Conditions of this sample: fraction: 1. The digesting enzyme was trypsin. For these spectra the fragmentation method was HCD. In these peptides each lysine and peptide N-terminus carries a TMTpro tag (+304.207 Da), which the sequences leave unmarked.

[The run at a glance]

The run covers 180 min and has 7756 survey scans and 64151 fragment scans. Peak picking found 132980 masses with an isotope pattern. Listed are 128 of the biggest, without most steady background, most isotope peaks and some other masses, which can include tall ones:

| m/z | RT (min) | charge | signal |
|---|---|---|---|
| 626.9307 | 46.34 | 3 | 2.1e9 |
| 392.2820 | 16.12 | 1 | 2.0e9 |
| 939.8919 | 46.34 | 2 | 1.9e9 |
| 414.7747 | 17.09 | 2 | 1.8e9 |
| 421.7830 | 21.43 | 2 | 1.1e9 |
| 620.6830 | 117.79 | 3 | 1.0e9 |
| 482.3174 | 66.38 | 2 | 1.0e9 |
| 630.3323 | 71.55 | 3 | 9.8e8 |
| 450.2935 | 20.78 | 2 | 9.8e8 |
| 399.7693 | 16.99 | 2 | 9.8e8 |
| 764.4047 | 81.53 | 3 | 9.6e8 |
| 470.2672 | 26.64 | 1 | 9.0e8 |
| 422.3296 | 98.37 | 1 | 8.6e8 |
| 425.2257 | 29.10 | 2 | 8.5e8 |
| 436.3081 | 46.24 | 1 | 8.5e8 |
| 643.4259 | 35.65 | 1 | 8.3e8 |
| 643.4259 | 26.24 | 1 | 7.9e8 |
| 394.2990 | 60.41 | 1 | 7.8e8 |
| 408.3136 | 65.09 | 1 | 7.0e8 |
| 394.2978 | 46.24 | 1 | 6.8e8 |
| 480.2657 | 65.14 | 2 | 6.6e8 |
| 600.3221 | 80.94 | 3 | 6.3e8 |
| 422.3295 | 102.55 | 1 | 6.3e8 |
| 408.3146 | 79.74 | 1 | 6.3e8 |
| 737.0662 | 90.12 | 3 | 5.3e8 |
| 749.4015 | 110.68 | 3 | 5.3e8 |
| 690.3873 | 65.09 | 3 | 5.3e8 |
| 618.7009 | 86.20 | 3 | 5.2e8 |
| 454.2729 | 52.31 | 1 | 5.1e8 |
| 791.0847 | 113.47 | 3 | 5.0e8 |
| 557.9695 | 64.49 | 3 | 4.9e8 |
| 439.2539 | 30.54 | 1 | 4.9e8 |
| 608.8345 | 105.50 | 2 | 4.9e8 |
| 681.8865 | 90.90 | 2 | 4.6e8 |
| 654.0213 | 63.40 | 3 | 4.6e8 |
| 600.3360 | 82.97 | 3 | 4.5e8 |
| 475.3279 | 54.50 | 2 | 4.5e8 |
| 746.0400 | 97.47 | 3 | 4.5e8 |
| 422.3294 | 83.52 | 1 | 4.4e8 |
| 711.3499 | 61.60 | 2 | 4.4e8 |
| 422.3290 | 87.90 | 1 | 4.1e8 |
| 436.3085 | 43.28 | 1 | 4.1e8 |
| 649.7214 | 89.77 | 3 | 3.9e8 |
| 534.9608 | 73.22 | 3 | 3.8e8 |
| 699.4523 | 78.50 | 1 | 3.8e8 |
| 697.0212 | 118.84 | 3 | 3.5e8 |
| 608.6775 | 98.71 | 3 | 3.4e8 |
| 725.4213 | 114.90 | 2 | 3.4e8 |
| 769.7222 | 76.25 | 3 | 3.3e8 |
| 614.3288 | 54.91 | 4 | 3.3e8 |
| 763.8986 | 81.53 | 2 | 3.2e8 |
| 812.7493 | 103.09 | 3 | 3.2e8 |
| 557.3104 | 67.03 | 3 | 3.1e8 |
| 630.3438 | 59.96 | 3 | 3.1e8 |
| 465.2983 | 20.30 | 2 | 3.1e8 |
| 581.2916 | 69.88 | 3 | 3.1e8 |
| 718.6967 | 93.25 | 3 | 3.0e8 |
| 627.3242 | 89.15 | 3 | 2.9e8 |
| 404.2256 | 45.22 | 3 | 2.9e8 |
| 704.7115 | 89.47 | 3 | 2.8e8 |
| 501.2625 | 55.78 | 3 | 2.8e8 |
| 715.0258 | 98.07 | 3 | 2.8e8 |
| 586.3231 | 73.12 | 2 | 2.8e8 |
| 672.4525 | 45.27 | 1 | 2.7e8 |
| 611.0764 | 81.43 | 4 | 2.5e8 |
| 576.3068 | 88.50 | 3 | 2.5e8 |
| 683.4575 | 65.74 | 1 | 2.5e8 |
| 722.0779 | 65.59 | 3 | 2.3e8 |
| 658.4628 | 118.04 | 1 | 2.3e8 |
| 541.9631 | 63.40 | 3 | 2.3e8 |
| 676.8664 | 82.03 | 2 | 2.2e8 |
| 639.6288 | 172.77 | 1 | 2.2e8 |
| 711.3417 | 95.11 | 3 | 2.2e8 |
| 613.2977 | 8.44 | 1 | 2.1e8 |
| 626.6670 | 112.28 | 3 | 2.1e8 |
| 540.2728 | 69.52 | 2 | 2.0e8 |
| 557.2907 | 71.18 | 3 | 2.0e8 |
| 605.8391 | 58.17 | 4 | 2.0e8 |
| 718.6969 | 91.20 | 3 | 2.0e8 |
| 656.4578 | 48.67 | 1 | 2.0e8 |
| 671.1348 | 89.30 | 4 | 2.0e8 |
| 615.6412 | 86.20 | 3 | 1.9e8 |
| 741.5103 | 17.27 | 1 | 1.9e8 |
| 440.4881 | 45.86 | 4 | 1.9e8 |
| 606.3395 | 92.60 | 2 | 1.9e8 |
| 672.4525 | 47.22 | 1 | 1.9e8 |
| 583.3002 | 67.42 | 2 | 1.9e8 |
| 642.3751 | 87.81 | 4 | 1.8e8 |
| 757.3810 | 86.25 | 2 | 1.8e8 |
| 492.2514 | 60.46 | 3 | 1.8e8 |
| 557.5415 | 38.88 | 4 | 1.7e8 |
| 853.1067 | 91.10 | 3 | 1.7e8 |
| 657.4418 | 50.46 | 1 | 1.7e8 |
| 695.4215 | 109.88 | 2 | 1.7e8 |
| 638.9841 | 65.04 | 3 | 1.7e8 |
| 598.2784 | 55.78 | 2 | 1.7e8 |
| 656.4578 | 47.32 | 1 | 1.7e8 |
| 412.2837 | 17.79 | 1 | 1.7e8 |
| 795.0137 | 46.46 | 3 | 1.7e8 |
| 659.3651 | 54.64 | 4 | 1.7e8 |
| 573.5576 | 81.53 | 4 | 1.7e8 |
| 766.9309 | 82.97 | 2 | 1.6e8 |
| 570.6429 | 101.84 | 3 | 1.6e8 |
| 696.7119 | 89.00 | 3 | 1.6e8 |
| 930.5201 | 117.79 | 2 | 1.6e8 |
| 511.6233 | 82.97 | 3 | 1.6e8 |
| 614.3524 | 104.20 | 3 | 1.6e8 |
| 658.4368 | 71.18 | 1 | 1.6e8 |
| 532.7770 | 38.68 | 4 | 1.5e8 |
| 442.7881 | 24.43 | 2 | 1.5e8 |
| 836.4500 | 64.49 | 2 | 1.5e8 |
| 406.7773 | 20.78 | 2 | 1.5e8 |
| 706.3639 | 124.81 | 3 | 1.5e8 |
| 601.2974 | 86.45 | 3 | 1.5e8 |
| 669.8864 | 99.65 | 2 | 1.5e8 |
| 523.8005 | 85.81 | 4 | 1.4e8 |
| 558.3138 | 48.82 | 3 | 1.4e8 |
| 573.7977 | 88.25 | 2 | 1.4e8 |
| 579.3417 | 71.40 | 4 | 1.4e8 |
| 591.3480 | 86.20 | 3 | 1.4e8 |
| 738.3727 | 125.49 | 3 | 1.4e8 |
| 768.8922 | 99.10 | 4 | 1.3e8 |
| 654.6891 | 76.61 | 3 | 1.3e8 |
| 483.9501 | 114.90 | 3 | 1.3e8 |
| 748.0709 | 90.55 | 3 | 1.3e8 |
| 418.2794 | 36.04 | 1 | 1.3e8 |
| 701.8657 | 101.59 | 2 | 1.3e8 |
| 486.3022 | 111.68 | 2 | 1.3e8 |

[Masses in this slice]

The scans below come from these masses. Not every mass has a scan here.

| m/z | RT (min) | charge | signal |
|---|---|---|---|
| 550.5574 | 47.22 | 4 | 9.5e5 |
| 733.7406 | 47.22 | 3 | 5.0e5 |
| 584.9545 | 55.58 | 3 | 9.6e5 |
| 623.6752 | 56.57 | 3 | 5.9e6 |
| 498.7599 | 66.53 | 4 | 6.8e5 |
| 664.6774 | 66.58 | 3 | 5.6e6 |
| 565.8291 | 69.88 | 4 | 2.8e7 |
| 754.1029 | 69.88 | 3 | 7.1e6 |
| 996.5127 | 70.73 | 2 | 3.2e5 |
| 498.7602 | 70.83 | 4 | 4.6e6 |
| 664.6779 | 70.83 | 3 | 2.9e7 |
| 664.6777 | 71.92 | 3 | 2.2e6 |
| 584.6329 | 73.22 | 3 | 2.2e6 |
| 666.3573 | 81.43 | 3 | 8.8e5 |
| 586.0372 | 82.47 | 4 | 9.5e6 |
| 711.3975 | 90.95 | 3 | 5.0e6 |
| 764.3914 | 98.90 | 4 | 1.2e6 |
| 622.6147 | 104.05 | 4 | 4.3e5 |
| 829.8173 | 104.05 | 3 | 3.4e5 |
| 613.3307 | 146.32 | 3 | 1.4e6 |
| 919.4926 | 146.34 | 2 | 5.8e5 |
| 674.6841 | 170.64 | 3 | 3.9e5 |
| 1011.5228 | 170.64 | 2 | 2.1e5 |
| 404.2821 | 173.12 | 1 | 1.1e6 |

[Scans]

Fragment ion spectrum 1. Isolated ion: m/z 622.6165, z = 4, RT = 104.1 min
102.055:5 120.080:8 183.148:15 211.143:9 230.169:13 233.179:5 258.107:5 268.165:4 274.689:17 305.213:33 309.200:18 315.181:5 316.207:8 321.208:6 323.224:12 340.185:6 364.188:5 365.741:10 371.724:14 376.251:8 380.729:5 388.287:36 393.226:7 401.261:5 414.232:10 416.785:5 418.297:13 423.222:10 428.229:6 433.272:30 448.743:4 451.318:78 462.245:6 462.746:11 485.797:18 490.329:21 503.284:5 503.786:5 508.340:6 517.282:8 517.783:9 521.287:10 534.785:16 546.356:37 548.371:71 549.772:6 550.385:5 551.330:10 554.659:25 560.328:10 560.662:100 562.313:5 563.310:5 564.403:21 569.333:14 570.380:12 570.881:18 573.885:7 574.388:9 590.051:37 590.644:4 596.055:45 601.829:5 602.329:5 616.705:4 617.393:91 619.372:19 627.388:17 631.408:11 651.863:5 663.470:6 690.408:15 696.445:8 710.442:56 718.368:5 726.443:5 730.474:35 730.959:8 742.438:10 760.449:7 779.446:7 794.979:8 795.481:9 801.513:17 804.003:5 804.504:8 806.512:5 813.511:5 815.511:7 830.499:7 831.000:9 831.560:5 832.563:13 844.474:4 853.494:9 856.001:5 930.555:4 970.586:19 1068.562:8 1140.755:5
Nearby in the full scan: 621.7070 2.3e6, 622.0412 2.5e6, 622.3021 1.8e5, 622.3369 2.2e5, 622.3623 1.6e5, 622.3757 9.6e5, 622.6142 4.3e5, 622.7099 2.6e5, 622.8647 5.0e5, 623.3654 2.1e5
Putative peptide: QLALAEGKPIET[Phospho]PK 99%
Labelled peaks: imm(E) = 102.055; int AEG = 258.107; y2^2 = 274.689; tag ion = 305.213; y3-H3PO4^2 = 316.207; int PIE = 340.185; y4-H3PO4^2 = 380.729; b1 = 433.272; y1 = 451.318; y6-H3PO4^2 = 485.797; y6^2 = 534.785; b2 = 546.356; y2 = 548.371; b3 = 617.393; int EGK = 619.372; y3-H3PO4 = 631.408; int AEGK = 690.408; b8^2 = 710.442; b4 = 730.474; y4-H3PO4 = 760.449; y8^2 = 779.446; y9-H3PO4^2 = 794.979; y9-H3PO4^2 M+1 = 795.481; b5 = 801.513; b10-H2O^2 = 806.512; b10^2 = 815.511; y10-H3PO4^2 = 830.499; y10-H3PO4^2 M+1 = 831.000; b6 = 930.555; y6-H3PO4 = 970.586; y6 = 1068.562

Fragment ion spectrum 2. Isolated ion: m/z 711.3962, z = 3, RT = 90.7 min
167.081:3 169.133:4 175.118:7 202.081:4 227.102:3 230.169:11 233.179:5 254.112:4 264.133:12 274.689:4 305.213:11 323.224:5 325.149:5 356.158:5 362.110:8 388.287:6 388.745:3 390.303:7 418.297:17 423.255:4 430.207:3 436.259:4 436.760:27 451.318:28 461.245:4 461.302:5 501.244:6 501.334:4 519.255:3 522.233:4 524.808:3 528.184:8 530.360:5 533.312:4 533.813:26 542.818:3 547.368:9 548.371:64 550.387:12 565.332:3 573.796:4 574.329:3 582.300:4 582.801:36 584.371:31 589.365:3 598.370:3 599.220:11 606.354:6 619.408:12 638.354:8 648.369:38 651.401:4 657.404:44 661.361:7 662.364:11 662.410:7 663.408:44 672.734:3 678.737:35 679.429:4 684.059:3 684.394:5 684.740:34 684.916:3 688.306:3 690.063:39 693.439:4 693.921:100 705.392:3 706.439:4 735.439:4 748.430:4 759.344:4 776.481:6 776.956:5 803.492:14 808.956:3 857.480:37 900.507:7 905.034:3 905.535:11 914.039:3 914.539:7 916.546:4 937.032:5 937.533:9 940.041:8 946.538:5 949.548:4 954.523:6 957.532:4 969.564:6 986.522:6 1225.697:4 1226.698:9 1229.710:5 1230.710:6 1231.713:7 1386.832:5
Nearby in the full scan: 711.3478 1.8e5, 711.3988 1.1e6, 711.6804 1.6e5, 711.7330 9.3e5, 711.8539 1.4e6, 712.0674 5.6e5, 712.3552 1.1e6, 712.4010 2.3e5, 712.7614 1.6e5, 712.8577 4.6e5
Putative peptide: LM[Oxidation]T[Phospho]PKPVSIATNR 99%
Labelled peaks: y1 = 175.118; tag ion = 305.213; a1 = 390.303; b1 = 418.297; y4 = 461.245; b2-CH4SO = 501.334; b2 = 565.332; y5 = 574.329; b5-H3PO4^2 = 589.365; b5^2 = 638.354; b3-H3PO4 = 648.369; y6 = 661.361; precursor-H3PO4^3 = 678.737; y10-H2O^2 = 684.916; precursor-CH4SO^3 = 690.063; y10^2 = 693.921; precursor-H2O^3 = 705.392; y11-H3PO4^2 = 735.439; y12-H3PO4^2 = 808.956; y8 = 857.480; y10 = 1386.832

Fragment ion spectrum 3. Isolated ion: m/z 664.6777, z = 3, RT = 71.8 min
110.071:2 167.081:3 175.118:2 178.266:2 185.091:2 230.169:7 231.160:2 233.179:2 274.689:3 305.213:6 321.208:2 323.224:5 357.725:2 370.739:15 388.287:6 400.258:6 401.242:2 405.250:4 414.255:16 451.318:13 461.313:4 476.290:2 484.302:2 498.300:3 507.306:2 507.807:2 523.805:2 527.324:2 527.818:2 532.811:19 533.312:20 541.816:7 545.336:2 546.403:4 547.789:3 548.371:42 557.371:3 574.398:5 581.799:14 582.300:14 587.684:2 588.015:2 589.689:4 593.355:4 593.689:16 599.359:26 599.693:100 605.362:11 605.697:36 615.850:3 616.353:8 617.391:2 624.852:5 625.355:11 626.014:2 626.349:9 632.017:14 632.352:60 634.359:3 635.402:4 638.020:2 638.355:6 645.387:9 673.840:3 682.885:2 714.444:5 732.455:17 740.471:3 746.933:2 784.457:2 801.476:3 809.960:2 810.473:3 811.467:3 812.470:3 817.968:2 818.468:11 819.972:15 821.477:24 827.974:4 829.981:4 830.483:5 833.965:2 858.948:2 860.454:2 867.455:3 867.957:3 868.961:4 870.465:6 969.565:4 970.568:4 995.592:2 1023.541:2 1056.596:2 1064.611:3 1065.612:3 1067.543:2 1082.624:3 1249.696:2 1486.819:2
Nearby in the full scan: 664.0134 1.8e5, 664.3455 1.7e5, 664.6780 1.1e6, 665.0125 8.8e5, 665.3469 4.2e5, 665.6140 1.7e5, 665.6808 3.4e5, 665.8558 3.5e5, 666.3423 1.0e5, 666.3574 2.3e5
Putative peptide: unknown

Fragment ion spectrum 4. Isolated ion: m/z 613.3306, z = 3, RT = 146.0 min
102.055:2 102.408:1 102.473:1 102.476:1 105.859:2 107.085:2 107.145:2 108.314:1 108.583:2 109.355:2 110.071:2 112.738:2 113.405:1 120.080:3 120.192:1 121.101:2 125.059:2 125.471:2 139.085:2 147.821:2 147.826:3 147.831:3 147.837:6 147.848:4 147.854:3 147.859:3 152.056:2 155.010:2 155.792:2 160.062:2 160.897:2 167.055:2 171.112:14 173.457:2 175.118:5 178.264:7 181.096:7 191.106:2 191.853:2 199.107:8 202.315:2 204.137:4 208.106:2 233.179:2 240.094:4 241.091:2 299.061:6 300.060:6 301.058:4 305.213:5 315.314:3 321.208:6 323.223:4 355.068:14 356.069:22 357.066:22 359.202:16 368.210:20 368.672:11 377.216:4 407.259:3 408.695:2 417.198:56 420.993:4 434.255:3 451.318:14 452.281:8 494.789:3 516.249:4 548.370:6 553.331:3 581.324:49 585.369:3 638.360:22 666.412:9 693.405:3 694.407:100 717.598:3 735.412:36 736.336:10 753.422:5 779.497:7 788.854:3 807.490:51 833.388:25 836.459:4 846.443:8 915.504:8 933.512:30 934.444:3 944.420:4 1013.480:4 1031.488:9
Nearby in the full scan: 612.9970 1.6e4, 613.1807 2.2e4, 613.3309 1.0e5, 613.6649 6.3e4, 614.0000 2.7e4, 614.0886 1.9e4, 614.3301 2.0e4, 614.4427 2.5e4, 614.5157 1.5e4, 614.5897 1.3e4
Putative peptide: FELLPTPPLS[Phospho]PSR 95%
Labelled peaks: imm(E) = 102.055; imm(F) = 120.080; int PT-CO = 171.112; y1 = 175.118; int PT-H2O = 181.096; int PT = 199.107; tag ion = 305.213; y3 = 359.202; y7-H3PO4^2 = 368.210; y6^2 = 368.672; y7^2 = 417.198; b1 = 452.281; y9^2 = 516.249; a2 = 553.331; b2 = 581.324; y6-H3PO4 = 638.360; a3 = 666.412; b3 = 694.407; y7-H3PO4 = 735.412; y6 = 736.336; a4 = 779.497; b4 = 807.490; y7 = 833.388; y8-H3PO4 = 836.459; y9-H3PO4 = 933.512; y8 = 934.444; y9-H2O = 1013.480; y9 = 1031.488

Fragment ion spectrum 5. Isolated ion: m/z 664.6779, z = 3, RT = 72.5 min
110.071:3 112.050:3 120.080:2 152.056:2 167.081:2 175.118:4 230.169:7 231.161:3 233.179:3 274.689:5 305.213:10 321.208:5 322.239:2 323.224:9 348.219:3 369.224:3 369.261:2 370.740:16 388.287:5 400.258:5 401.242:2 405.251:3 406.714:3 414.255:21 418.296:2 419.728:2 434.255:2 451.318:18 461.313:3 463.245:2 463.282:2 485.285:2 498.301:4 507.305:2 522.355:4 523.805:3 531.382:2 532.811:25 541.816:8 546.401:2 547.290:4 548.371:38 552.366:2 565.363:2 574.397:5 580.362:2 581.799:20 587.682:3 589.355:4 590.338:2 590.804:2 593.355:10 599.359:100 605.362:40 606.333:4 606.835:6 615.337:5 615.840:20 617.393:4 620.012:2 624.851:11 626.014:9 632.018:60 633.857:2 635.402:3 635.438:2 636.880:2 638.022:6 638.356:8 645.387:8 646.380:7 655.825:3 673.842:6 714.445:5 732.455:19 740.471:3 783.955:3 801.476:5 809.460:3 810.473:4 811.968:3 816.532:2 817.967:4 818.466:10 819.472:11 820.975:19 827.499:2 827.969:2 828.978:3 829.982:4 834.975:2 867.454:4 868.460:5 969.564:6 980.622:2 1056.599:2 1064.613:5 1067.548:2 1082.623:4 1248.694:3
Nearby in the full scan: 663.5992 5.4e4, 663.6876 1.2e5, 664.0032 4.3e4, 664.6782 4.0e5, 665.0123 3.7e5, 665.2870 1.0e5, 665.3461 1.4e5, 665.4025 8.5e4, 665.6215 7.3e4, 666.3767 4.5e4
Putative peptide: RLPS[Phospho]SPAS[Phospho]PSPK 65% or RLPS[Phospho]SPASPS[Phospho]PK 35%
Labelled peaks for the leading candidate: b1^2 = 231.161; y2^2 = 274.689; tag ion = 305.213; b4-H3PO4^2 = 370.740; y5-H3PO4^2 = 401.242; b5-H3PO4^2 = 414.255; b4^2 = 419.728; y1 = 451.318; b1 = 461.313; b5^2 = 463.245; y7-H3PO4^2 = 485.285; b7-H3PO4^2 = 498.301; a2 = 546.401; b7^2 = 547.290; y2 = 548.371; b2 = 574.397; b8-H3PO4^2 = 581.799; y3-H2O = 617.393; precursor-H3PO4^3 = 632.018; y3 = 635.402; b10-H3PO4^2 = 673.842; y4-H2O = 714.445; y4 = 732.455; b4-H3PO4 = 740.471; y5-H3PO4 = 801.476; b5-H3PO4 = 827.499; y7-H3PO4 = 969.564; y8-H3PO4 = 1056.599; y7 = 1067.548

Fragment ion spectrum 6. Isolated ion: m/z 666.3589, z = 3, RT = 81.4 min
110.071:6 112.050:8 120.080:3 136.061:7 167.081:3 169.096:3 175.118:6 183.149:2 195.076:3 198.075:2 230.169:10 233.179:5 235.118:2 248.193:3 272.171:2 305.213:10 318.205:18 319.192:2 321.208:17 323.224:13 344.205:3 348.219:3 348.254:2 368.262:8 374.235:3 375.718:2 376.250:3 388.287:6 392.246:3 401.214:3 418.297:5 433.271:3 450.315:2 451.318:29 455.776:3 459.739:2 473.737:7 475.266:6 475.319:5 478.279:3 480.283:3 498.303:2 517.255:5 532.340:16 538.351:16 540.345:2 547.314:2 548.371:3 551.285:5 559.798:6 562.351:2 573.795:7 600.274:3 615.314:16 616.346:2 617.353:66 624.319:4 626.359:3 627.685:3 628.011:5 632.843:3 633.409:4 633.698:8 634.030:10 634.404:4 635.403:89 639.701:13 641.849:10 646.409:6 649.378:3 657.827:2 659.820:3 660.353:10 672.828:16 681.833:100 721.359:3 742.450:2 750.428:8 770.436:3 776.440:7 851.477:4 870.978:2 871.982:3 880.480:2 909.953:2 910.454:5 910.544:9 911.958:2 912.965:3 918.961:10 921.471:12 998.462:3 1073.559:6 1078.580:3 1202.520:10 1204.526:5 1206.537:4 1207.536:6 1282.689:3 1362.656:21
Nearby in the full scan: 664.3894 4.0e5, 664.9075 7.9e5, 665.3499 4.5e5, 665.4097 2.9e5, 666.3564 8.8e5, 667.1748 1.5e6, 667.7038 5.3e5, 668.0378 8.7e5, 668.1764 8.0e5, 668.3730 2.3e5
Putative peptide: IRY[Phospho]ESLTDPSK 99%
Labelled peaks: tag ion = 305.213; y3^2 = 318.205; y4^2 = 375.718; b1 = 418.297; y1 = 451.318; b4^2 = 473.737; b5^2 = 517.255; y2 = 538.351; b6^2 = 573.795; b7-H2O^2 = 615.314; b7^2 = 624.319; precursor-H3PO4^3 = 633.698; precursor-H3PO4^3 M+1 = 634.030; y3 = 635.403; precursor-H2O^3 = 660.353; b8-H2O^2 = 672.828; b8^2 = 681.833; b9-H2O^2 = 721.359; y4 = 750.428; y5 = 851.477; b8 = 1362.656

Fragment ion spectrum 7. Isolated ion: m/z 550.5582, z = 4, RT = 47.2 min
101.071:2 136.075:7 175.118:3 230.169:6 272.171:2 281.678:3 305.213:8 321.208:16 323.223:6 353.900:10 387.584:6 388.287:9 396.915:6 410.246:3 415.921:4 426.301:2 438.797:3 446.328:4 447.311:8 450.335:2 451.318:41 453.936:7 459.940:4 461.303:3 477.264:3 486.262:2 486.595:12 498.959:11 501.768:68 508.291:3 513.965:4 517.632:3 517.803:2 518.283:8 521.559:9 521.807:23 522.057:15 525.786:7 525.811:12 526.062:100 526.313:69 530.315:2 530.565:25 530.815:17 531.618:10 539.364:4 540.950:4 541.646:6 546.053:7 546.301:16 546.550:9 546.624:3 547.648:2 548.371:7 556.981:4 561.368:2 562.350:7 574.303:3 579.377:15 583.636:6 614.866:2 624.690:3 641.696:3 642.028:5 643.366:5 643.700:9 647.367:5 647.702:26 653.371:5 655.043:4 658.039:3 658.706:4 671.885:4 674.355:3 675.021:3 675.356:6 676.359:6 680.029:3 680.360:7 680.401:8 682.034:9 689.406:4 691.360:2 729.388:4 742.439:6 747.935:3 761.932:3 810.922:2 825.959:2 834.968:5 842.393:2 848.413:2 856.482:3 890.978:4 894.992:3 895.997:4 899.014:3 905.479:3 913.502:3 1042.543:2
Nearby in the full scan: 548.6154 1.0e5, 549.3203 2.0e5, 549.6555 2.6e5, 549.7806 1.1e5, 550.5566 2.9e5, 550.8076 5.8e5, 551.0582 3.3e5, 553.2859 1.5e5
Putative peptide: KRPS[Phospho]EGNYQK 95%
Labelled peaks: imm(Q) = 101.071; imm(Y) = 136.075; y2-NH3^2 = 281.678; tag ion = 305.213; b2-NH3^2 = 438.797; b2^2 = 447.311; y1 = 451.318; b7^3 = 486.595; precursor-H3PO4^4 = 526.062; precursor-H3PO4^4 M+1 = 526.313; b8^3 = 540.950; precursor-H2O^4 = 546.053; precursor-NH3^4 = 546.301; precursor-NH3^4 M+1 = 546.550; y2-H2O = 561.368; y2-NH3 = 562.350; y2 = 579.377; b9^3 = 583.636; b7-H3PO4^2 = 680.401; b7^2 = 729.388; y3 = 742.439; b8-H3PO4^2 = 761.932; b8^2 = 810.922; b9-H3PO4^2 = 825.959; y4 = 856.482; y5 = 913.502; y6 = 1042.543

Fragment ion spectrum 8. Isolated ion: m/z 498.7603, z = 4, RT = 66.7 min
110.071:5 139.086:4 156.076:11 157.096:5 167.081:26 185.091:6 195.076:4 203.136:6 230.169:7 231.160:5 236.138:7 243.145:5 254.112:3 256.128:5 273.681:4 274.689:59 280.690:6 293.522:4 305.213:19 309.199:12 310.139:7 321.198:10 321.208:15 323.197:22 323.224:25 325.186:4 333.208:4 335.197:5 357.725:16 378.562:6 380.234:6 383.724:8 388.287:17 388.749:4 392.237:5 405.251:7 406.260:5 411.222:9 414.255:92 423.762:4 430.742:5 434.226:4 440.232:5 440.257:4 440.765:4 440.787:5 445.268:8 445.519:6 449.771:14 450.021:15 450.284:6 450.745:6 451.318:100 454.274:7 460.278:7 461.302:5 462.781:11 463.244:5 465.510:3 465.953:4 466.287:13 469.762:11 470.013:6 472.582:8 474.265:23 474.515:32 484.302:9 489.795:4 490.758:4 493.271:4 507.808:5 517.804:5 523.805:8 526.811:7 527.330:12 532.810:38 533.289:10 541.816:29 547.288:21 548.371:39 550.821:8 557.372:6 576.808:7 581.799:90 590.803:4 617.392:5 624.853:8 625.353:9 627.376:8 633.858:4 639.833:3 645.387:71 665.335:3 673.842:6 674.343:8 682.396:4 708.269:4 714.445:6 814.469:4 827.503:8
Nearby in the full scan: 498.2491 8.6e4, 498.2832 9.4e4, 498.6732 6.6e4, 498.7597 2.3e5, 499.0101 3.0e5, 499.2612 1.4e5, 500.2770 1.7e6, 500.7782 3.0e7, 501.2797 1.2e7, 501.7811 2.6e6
Putative peptide: RLPSS[Phospho]PASPS[Phospho]PK 85% or RLPS[Phospho]SPASPS[Phospho]PK 15%
Labelled peaks for the leading candidate: int PS-CO = 157.096; int PS-H2O = 167.081; int PS = 185.091; b1^2 = 231.160; int PAS = 256.128; y2^2 = 274.689; tag ion = 305.213; y3-H3PO4^2 = 309.199; y4-H3PO4^2 = 357.725; b5-H3PO4^2 = 414.255; y1 = 451.318; b6-H3PO4^2 = 462.781; b5^2 = 463.244; precursor-H3PO4^4 = 474.265; precursor-H3PO4^4 M+1 = 474.515; b8-H3PO4^2 = 541.816; b7^2 = 547.288; y2 = 548.371; b2-NH3 = 557.372; b8-H2O^2 = 581.799; b8^2 = 590.803; y3-H3PO4 = 617.392; b10-H3PO4^2 = 673.842; b10-H3PO4^2 M+1 = 674.343; y4-H3PO4 = 714.445; b5-H3PO4 = 827.503

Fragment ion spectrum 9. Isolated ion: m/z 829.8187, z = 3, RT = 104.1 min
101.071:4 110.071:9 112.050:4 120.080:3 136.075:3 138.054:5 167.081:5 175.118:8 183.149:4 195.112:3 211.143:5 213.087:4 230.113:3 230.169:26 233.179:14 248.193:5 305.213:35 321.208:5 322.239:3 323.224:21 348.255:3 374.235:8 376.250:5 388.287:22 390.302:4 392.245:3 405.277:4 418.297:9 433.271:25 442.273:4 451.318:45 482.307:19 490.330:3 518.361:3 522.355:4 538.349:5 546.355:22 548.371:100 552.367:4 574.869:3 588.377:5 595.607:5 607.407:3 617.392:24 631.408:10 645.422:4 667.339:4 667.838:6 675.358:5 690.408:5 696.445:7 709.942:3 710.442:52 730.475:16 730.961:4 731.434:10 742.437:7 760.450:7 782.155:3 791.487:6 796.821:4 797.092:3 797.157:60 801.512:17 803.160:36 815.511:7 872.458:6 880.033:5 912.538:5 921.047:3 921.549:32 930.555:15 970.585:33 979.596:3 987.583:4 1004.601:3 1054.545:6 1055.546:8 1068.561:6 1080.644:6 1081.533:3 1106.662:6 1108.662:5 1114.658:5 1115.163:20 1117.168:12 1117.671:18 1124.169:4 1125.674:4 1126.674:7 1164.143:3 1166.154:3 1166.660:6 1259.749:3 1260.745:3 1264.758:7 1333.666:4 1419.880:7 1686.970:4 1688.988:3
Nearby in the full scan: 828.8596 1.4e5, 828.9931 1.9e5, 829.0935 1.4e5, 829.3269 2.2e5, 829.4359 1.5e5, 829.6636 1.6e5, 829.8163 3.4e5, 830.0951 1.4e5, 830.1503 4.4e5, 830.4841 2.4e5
The same neutral mass as scan 1, at another charge and at about the same time. Shared peaks include that scan's b4, b5, b6, b8^2, b10^2, y1, y2 and y6.
Putative peptide: QLALAEGKPIET[Phospho]PK 99%
Labelled peaks: imm(Q) = 101.071; int PI-CO = 183.149; int PI = 211.143; tag ion = 305.213; a1 = 405.277; b1 = 433.271; y1 = 451.318; int GK = 490.330; a2 = 518.361; b2 = 546.355; y2 = 548.371; b3 = 617.392; y3-H3PO4 = 631.408; int AEGK = 690.408; b8^2 = 710.442; b4 = 730.475; y4-H3PO4 = 760.450; precursor-H3PO4^3 = 797.157; b5 = 801.512; b10^2 = 815.511; b11^2 = 880.033; b6-H2O = 912.538; b12-H3PO4^2 = 921.549; b6 = 930.555; y6-H3PO4 = 970.585; b7 = 987.583; y6 = 1068.561; b8 = 1419.880

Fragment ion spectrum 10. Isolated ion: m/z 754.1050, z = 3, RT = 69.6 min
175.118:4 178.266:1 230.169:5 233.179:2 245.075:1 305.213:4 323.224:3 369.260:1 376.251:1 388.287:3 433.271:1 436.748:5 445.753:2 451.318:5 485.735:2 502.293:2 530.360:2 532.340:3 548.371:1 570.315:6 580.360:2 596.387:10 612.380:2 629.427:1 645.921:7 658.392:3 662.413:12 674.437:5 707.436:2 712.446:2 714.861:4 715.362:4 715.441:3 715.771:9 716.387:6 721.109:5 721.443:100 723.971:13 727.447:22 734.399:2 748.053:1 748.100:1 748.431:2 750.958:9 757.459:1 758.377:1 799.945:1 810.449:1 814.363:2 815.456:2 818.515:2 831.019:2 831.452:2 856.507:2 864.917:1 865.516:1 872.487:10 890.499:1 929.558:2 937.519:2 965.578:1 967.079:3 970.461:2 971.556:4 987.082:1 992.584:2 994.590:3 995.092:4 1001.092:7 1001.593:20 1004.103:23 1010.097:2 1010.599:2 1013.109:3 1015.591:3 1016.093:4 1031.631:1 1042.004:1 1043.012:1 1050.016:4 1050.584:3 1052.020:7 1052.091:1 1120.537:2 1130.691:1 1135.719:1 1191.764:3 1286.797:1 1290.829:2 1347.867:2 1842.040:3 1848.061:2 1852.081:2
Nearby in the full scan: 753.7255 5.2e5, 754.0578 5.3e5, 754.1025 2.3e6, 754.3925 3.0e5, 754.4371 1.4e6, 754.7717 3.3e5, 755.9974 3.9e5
Putative peptide: RAGS[Phospho]VDVPKPNK 95%
Labelled peaks: tag ion = 305.213; b6-H3PO4^2 = 436.748; y1 = 451.318; b6^2 = 485.735; int PK = 530.360; y5^2 = 596.387; int VPK = 629.427; y6^2 = 645.921; b4-H3PO4 = 658.392; y3 = 662.413; precursor-H3PO4^3 = 721.443; precursor-H2O^3 = 748.100; precursor-NH3^3 = 748.431; b9-H3PO4^2 = 750.958; b5-H3PO4 = 757.459; b9^2 = 799.945; b11-H3PO4^2 = 856.507; b6-H3PO4 = 872.487; b6 = 970.461; b7-H3PO4 = 971.556; y5 = 1191.764; y6 = 1290.829

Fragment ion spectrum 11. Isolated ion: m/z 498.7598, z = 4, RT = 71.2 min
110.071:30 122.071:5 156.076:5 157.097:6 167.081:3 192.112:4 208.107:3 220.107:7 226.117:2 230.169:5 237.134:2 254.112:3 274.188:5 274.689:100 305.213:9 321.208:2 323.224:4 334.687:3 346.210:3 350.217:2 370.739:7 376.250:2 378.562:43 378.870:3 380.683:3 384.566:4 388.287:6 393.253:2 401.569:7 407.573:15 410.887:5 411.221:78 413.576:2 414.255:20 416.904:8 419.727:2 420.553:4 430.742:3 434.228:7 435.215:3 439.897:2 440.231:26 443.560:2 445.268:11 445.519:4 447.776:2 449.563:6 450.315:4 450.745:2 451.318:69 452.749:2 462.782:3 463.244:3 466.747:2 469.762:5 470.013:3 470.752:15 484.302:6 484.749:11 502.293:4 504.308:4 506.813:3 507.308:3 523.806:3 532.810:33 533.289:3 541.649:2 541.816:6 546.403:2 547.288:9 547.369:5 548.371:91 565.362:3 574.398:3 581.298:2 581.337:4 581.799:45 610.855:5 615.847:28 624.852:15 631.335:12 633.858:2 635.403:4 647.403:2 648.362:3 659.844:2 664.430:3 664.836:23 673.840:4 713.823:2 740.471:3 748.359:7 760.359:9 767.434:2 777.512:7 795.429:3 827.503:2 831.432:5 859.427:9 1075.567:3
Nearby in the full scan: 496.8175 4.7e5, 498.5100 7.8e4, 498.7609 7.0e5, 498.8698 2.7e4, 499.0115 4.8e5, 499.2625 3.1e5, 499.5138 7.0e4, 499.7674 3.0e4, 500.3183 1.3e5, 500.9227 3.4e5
The same precursor as scan 8, but 4 min later. A modification may sit on another residue here, which would move the fragments between the two sites. Shared peaks include scan 8's b5^2, b7^2, y1, y2 and y2^2.
Putative peptide: RLPS[Phospho]SPAS[Phospho]PSPK 90% or RLPSS[Phospho]PAS[Phospho]PSPK 5%
Labelled peaks for the leading candidate: y2^2 = 274.689; tag ion = 305.213; b4-H3PO4^2 = 370.739; b5-H3PO4^2 = 414.255; b4^2 = 419.727; y1 = 451.318; b6-H3PO4^2 = 462.782; b5^2 = 463.244; a2 = 546.403; b7^2 = 547.288; y2 = 548.371; b2 = 574.398; b8-H3PO4^2 = 581.799; y3 = 635.403; b10-H3PO4^2 = 673.840; b10-H2O^2 = 713.823; b4-H3PO4 = 740.471; b5-H3PO4 = 827.503; b7-H2O = 1075.567

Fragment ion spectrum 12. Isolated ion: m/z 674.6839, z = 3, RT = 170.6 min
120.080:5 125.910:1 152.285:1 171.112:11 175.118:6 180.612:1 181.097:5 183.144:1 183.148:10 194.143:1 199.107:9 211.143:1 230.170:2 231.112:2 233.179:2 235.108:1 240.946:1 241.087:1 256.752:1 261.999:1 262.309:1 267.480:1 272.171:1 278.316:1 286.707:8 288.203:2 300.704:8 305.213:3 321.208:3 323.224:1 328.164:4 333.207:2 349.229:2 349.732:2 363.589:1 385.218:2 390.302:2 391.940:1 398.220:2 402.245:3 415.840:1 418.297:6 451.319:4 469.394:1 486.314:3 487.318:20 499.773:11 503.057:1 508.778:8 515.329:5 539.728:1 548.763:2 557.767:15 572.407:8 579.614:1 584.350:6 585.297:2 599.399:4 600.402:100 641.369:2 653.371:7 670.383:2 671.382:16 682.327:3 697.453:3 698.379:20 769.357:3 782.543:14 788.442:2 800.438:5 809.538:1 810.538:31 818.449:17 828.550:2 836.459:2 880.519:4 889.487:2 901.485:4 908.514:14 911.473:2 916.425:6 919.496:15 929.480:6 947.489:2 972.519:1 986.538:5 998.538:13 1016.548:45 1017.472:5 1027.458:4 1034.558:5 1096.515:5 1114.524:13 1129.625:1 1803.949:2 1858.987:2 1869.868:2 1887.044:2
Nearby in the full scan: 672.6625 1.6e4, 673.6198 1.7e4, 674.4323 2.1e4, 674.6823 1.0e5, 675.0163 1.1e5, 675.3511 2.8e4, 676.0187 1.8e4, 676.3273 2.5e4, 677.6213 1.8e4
Putative peptide: IS[Phospho]LPLPTFSS[Phospho]LNLR 98%
Labelled peaks: imm(F) = 120.080; int PT-CO = 171.112; y1 = 175.118; int PT-H2O = 181.097; int LP-CO = 183.148; int PT = 199.107; int LP = 211.143; int FS = 235.108; y2 = 288.203; tag ion = 305.213; y3-NH3 = 385.218; a1 = 390.302; y3 = 402.245; b1 = 418.297; b2-H3PO4 = 487.318; y9-H3PO4^2 = 508.778; y4 = 515.329; y9-H2O^2 = 548.763; y9^2 = 557.767; y5-H3PO4 = 584.350; b2 = 585.297; b3-H3PO4 = 600.402; a3 = 670.383; y6-H3PO4 = 671.382; y5 = 682.327; b4-H3PO4 = 697.453; b3 = 698.379; y6 = 769.357; b5-H3PO4 = 810.538; y7-H3PO4 = 818.449; a5 = 880.519; b5 = 908.514; y7 = 916.425; y8-H3PO4 = 919.496; y9-H3PO4 = 1016.548; y8 = 1017.472; y9-H2O = 1096.515; y9 = 1114.524; y10-H3PO4 = 1129.625

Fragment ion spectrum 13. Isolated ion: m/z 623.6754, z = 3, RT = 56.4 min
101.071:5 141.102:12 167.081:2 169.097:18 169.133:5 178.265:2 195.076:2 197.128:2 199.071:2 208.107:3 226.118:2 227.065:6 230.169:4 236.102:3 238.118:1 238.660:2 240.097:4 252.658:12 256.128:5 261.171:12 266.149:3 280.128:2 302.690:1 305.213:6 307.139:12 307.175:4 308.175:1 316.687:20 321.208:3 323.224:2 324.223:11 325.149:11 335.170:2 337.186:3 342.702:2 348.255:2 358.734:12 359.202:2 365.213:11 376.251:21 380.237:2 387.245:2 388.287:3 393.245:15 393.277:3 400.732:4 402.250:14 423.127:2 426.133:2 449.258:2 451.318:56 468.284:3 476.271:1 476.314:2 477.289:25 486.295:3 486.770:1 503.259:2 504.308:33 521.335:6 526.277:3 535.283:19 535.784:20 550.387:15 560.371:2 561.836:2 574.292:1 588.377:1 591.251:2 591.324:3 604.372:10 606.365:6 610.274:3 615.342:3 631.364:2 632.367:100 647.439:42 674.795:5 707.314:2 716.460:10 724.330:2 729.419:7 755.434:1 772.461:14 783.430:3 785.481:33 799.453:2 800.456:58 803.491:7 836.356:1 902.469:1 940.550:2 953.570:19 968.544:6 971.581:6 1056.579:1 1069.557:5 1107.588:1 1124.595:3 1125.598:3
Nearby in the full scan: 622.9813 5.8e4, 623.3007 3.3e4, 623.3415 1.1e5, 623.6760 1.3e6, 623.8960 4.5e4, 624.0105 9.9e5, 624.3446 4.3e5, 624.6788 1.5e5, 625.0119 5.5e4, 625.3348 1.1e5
Putative peptide: AQQPAPASS[Phospho]PVK 98%
Labelled peaks: imm(Q) = 101.071; int PA-CO = 141.102; int PA = 169.097; int PV-CO = 169.133; int PV = 197.128; int QP = 226.118; int PAS-H2O = 238.118; int PAS = 256.128; int PAP = 266.149; tag ion = 305.213; y3^2 = 324.223; int PAPA = 337.186; a1 = 348.255; y4-H3PO4^2 = 358.734; b1 = 376.251; y5-H3PO4^2 = 402.250; int PASS[Phospho] = 423.127; y1 = 451.318; a2 = 476.314; b2-H2O = 486.295; b2 = 504.308; y7-H2O^2 = 526.277; y7^2 = 535.283; y7^2 M+1 = 535.784; y2 = 550.387; a3 = 604.372; b3-NH3 = 615.342; b3 = 632.367; y3 = 647.439; y4-H3PO4 = 716.460; b4 = 729.419; a5 = 772.461; b5-NH3 = 783.430; b5 = 800.456; y5-H3PO4 = 803.491; a7 = 940.550; b7 = 968.544; y7-H3PO4 = 971.581; y7 = 1069.557; b9-H3PO4 = 1124.595; b9-H3PO4 M+1 = 1125.598

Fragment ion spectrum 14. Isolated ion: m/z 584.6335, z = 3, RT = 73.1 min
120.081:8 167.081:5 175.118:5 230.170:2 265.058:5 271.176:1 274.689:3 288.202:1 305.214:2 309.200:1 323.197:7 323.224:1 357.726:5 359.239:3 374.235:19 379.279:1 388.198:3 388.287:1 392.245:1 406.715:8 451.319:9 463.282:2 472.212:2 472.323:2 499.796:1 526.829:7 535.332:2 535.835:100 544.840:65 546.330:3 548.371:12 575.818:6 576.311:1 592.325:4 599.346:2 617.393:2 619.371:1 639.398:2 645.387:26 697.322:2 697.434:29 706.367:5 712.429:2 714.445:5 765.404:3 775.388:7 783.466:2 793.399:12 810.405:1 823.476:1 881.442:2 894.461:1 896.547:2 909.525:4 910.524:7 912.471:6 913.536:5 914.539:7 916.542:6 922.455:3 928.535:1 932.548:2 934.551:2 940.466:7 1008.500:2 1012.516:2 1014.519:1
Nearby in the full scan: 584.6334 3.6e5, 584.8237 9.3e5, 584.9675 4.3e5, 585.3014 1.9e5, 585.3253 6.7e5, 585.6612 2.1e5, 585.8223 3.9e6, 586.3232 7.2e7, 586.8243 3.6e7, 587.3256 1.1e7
Putative peptide: GTENSFPS[Phospho]PK 99%
Labelled peaks: imm(F) = 120.081; y2^2 = 274.689; tag ion = 305.214; y3-H3PO4^2 = 309.200; y4-H3PO4^2 = 357.726; y4^2 = 406.715; y1 = 451.319; b2 = 463.282; y2 = 548.371; b3 = 592.325; y3-H3PO4 = 617.393; b4 = 706.367; y4-H3PO4 = 714.445; a5 = 765.404; b5-H2O = 775.388; b5 = 793.399; a6 = 912.471; b6-H2O = 922.455; b6 = 940.466

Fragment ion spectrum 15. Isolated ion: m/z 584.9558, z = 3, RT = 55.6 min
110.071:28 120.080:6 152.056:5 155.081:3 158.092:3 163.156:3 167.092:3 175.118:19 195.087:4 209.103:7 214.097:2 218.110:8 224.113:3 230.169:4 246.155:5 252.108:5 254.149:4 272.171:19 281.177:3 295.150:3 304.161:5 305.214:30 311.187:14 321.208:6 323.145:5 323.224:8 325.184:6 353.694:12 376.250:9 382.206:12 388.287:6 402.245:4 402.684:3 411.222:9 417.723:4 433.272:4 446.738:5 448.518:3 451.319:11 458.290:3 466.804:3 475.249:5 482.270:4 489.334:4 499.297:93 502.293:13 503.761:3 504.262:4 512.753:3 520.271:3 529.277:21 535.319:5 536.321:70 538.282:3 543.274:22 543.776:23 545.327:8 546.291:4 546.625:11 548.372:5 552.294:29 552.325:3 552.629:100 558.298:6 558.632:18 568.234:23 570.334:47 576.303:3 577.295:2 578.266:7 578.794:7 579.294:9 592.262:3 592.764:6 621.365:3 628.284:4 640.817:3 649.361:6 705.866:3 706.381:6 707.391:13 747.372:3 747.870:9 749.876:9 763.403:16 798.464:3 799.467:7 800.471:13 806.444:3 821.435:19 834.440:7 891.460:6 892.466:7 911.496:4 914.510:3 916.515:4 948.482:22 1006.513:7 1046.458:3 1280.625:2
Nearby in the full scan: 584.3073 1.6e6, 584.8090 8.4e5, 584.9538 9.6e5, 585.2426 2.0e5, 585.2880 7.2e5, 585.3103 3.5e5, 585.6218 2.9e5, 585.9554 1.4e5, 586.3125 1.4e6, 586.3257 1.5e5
Putative peptide: AGS[Phospho]FGGAGGHAPGVAR 99%
Labelled peaks: imm(H) = 110.071; imm(F) = 120.080; int PG = 155.081; y1-NH3 = 158.092; int GH-CO = 167.092; y1 = 175.118; int GH = 195.087; int HA = 209.103; y2 = 246.155; int GGH = 252.108; int PGV = 254.149; tag ion = 305.214; int AGGH = 323.145; int APGV = 325.184; b1 = 376.250; y4 = 402.245; y9^2 = 411.222; b2 = 433.272; y10^2 = 446.738; y11^2 = 475.249; y5-NH3 = 482.270; y5 = 499.297; b3-H3PO4 = 502.293; y12^2 = 503.761; b10-H3PO4^2 = 543.274; b10-H3PO4^2 M+1 = 543.776; precursor-H3PO4^3 = 552.294; y6 = 570.334; y13^2 = 577.295; b11-H3PO4^2 = 578.794; b11-H3PO4^2 M+1 = 579.294; b10^2 = 592.262; b4-H3PO4 = 649.361; b5-H3PO4 = 706.381; y7 = 707.391; b6-H3PO4 = 763.403; y9 = 821.435; b7-H3PO4 = 834.440; b8-H3PO4 = 891.460; y10 = 892.466; b9-H3PO4 = 948.482; y12 = 1006.513; b9 = 1046.458

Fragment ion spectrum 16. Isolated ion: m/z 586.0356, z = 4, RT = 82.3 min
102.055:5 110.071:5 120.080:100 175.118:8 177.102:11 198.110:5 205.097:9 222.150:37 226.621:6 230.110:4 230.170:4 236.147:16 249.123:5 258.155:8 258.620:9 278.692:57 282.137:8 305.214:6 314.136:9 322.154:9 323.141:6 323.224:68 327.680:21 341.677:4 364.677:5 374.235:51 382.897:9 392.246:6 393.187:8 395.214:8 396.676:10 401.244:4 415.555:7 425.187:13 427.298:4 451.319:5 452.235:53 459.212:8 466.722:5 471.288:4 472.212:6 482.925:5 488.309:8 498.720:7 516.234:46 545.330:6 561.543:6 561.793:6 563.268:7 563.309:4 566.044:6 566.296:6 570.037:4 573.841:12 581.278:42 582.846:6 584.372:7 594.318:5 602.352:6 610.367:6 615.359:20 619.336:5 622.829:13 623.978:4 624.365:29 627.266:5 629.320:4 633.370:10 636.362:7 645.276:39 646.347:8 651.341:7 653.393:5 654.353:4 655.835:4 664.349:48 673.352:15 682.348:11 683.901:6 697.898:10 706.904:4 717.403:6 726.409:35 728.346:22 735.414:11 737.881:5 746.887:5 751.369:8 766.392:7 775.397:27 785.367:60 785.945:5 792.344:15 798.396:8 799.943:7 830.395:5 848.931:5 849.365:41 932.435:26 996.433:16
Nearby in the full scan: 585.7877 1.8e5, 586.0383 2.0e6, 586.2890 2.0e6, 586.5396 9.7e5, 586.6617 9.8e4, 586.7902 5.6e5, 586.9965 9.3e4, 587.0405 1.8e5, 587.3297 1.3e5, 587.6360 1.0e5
Putative peptide: unknown

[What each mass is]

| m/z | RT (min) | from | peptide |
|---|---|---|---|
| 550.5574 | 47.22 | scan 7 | KRPS[Phospho]EGNYQK |
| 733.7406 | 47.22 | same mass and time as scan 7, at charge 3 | KRPS[Phospho]EGNYQK |
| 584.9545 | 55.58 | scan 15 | AGS[Phospho]FGGAGGHAPGVAR |
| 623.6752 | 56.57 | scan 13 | AQQPAPASS[Phospho]PVK |
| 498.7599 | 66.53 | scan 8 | RLPSS[Phospho]PASPS[Phospho]PK (site uncertain) |
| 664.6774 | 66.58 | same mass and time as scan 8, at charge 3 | RLPSS[Phospho]PASPS[Phospho]PK (site uncertain) |
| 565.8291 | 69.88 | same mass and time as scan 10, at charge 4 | RAGS[Phospho]VDVPKPNK |
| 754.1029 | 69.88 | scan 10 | RAGS[Phospho]VDVPKPNK |
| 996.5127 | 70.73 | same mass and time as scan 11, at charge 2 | RLPS[Phospho]SPAS[Phospho]PSPK (site uncertain) |
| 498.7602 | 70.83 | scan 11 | RLPS[Phospho]SPAS[Phospho]PSPK (site uncertain) |
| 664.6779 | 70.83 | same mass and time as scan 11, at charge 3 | RLPS[Phospho]SPAS[Phospho]PSPK (site uncertain) |
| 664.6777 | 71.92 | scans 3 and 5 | RLPS[Phospho]SPAS[Phospho]PSPK (site uncertain) |
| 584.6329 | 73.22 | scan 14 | GTENSFPS[Phospho]PK |
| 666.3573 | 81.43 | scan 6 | IRY[Phospho]ESLTDPSK |
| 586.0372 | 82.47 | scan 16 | unassigned |
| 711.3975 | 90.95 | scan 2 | LM[Oxidation]T[Phospho]PKPVSIATNR |
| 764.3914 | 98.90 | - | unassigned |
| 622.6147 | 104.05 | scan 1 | QLALAEGKPIET[Phospho]PK |
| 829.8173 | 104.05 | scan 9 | QLALAEGKPIET[Phospho]PK |
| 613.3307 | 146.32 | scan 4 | FELLPTPPLS[Phospho]PSR |
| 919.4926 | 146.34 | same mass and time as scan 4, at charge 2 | FELLPTPPLS[Phospho]PSR |
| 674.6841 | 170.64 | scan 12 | IS[Phospho]LPLPTFSS[Phospho]LNLR |
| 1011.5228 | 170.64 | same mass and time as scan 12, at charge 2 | IS[Phospho]LPLPTFSS[Phospho]LNLR |
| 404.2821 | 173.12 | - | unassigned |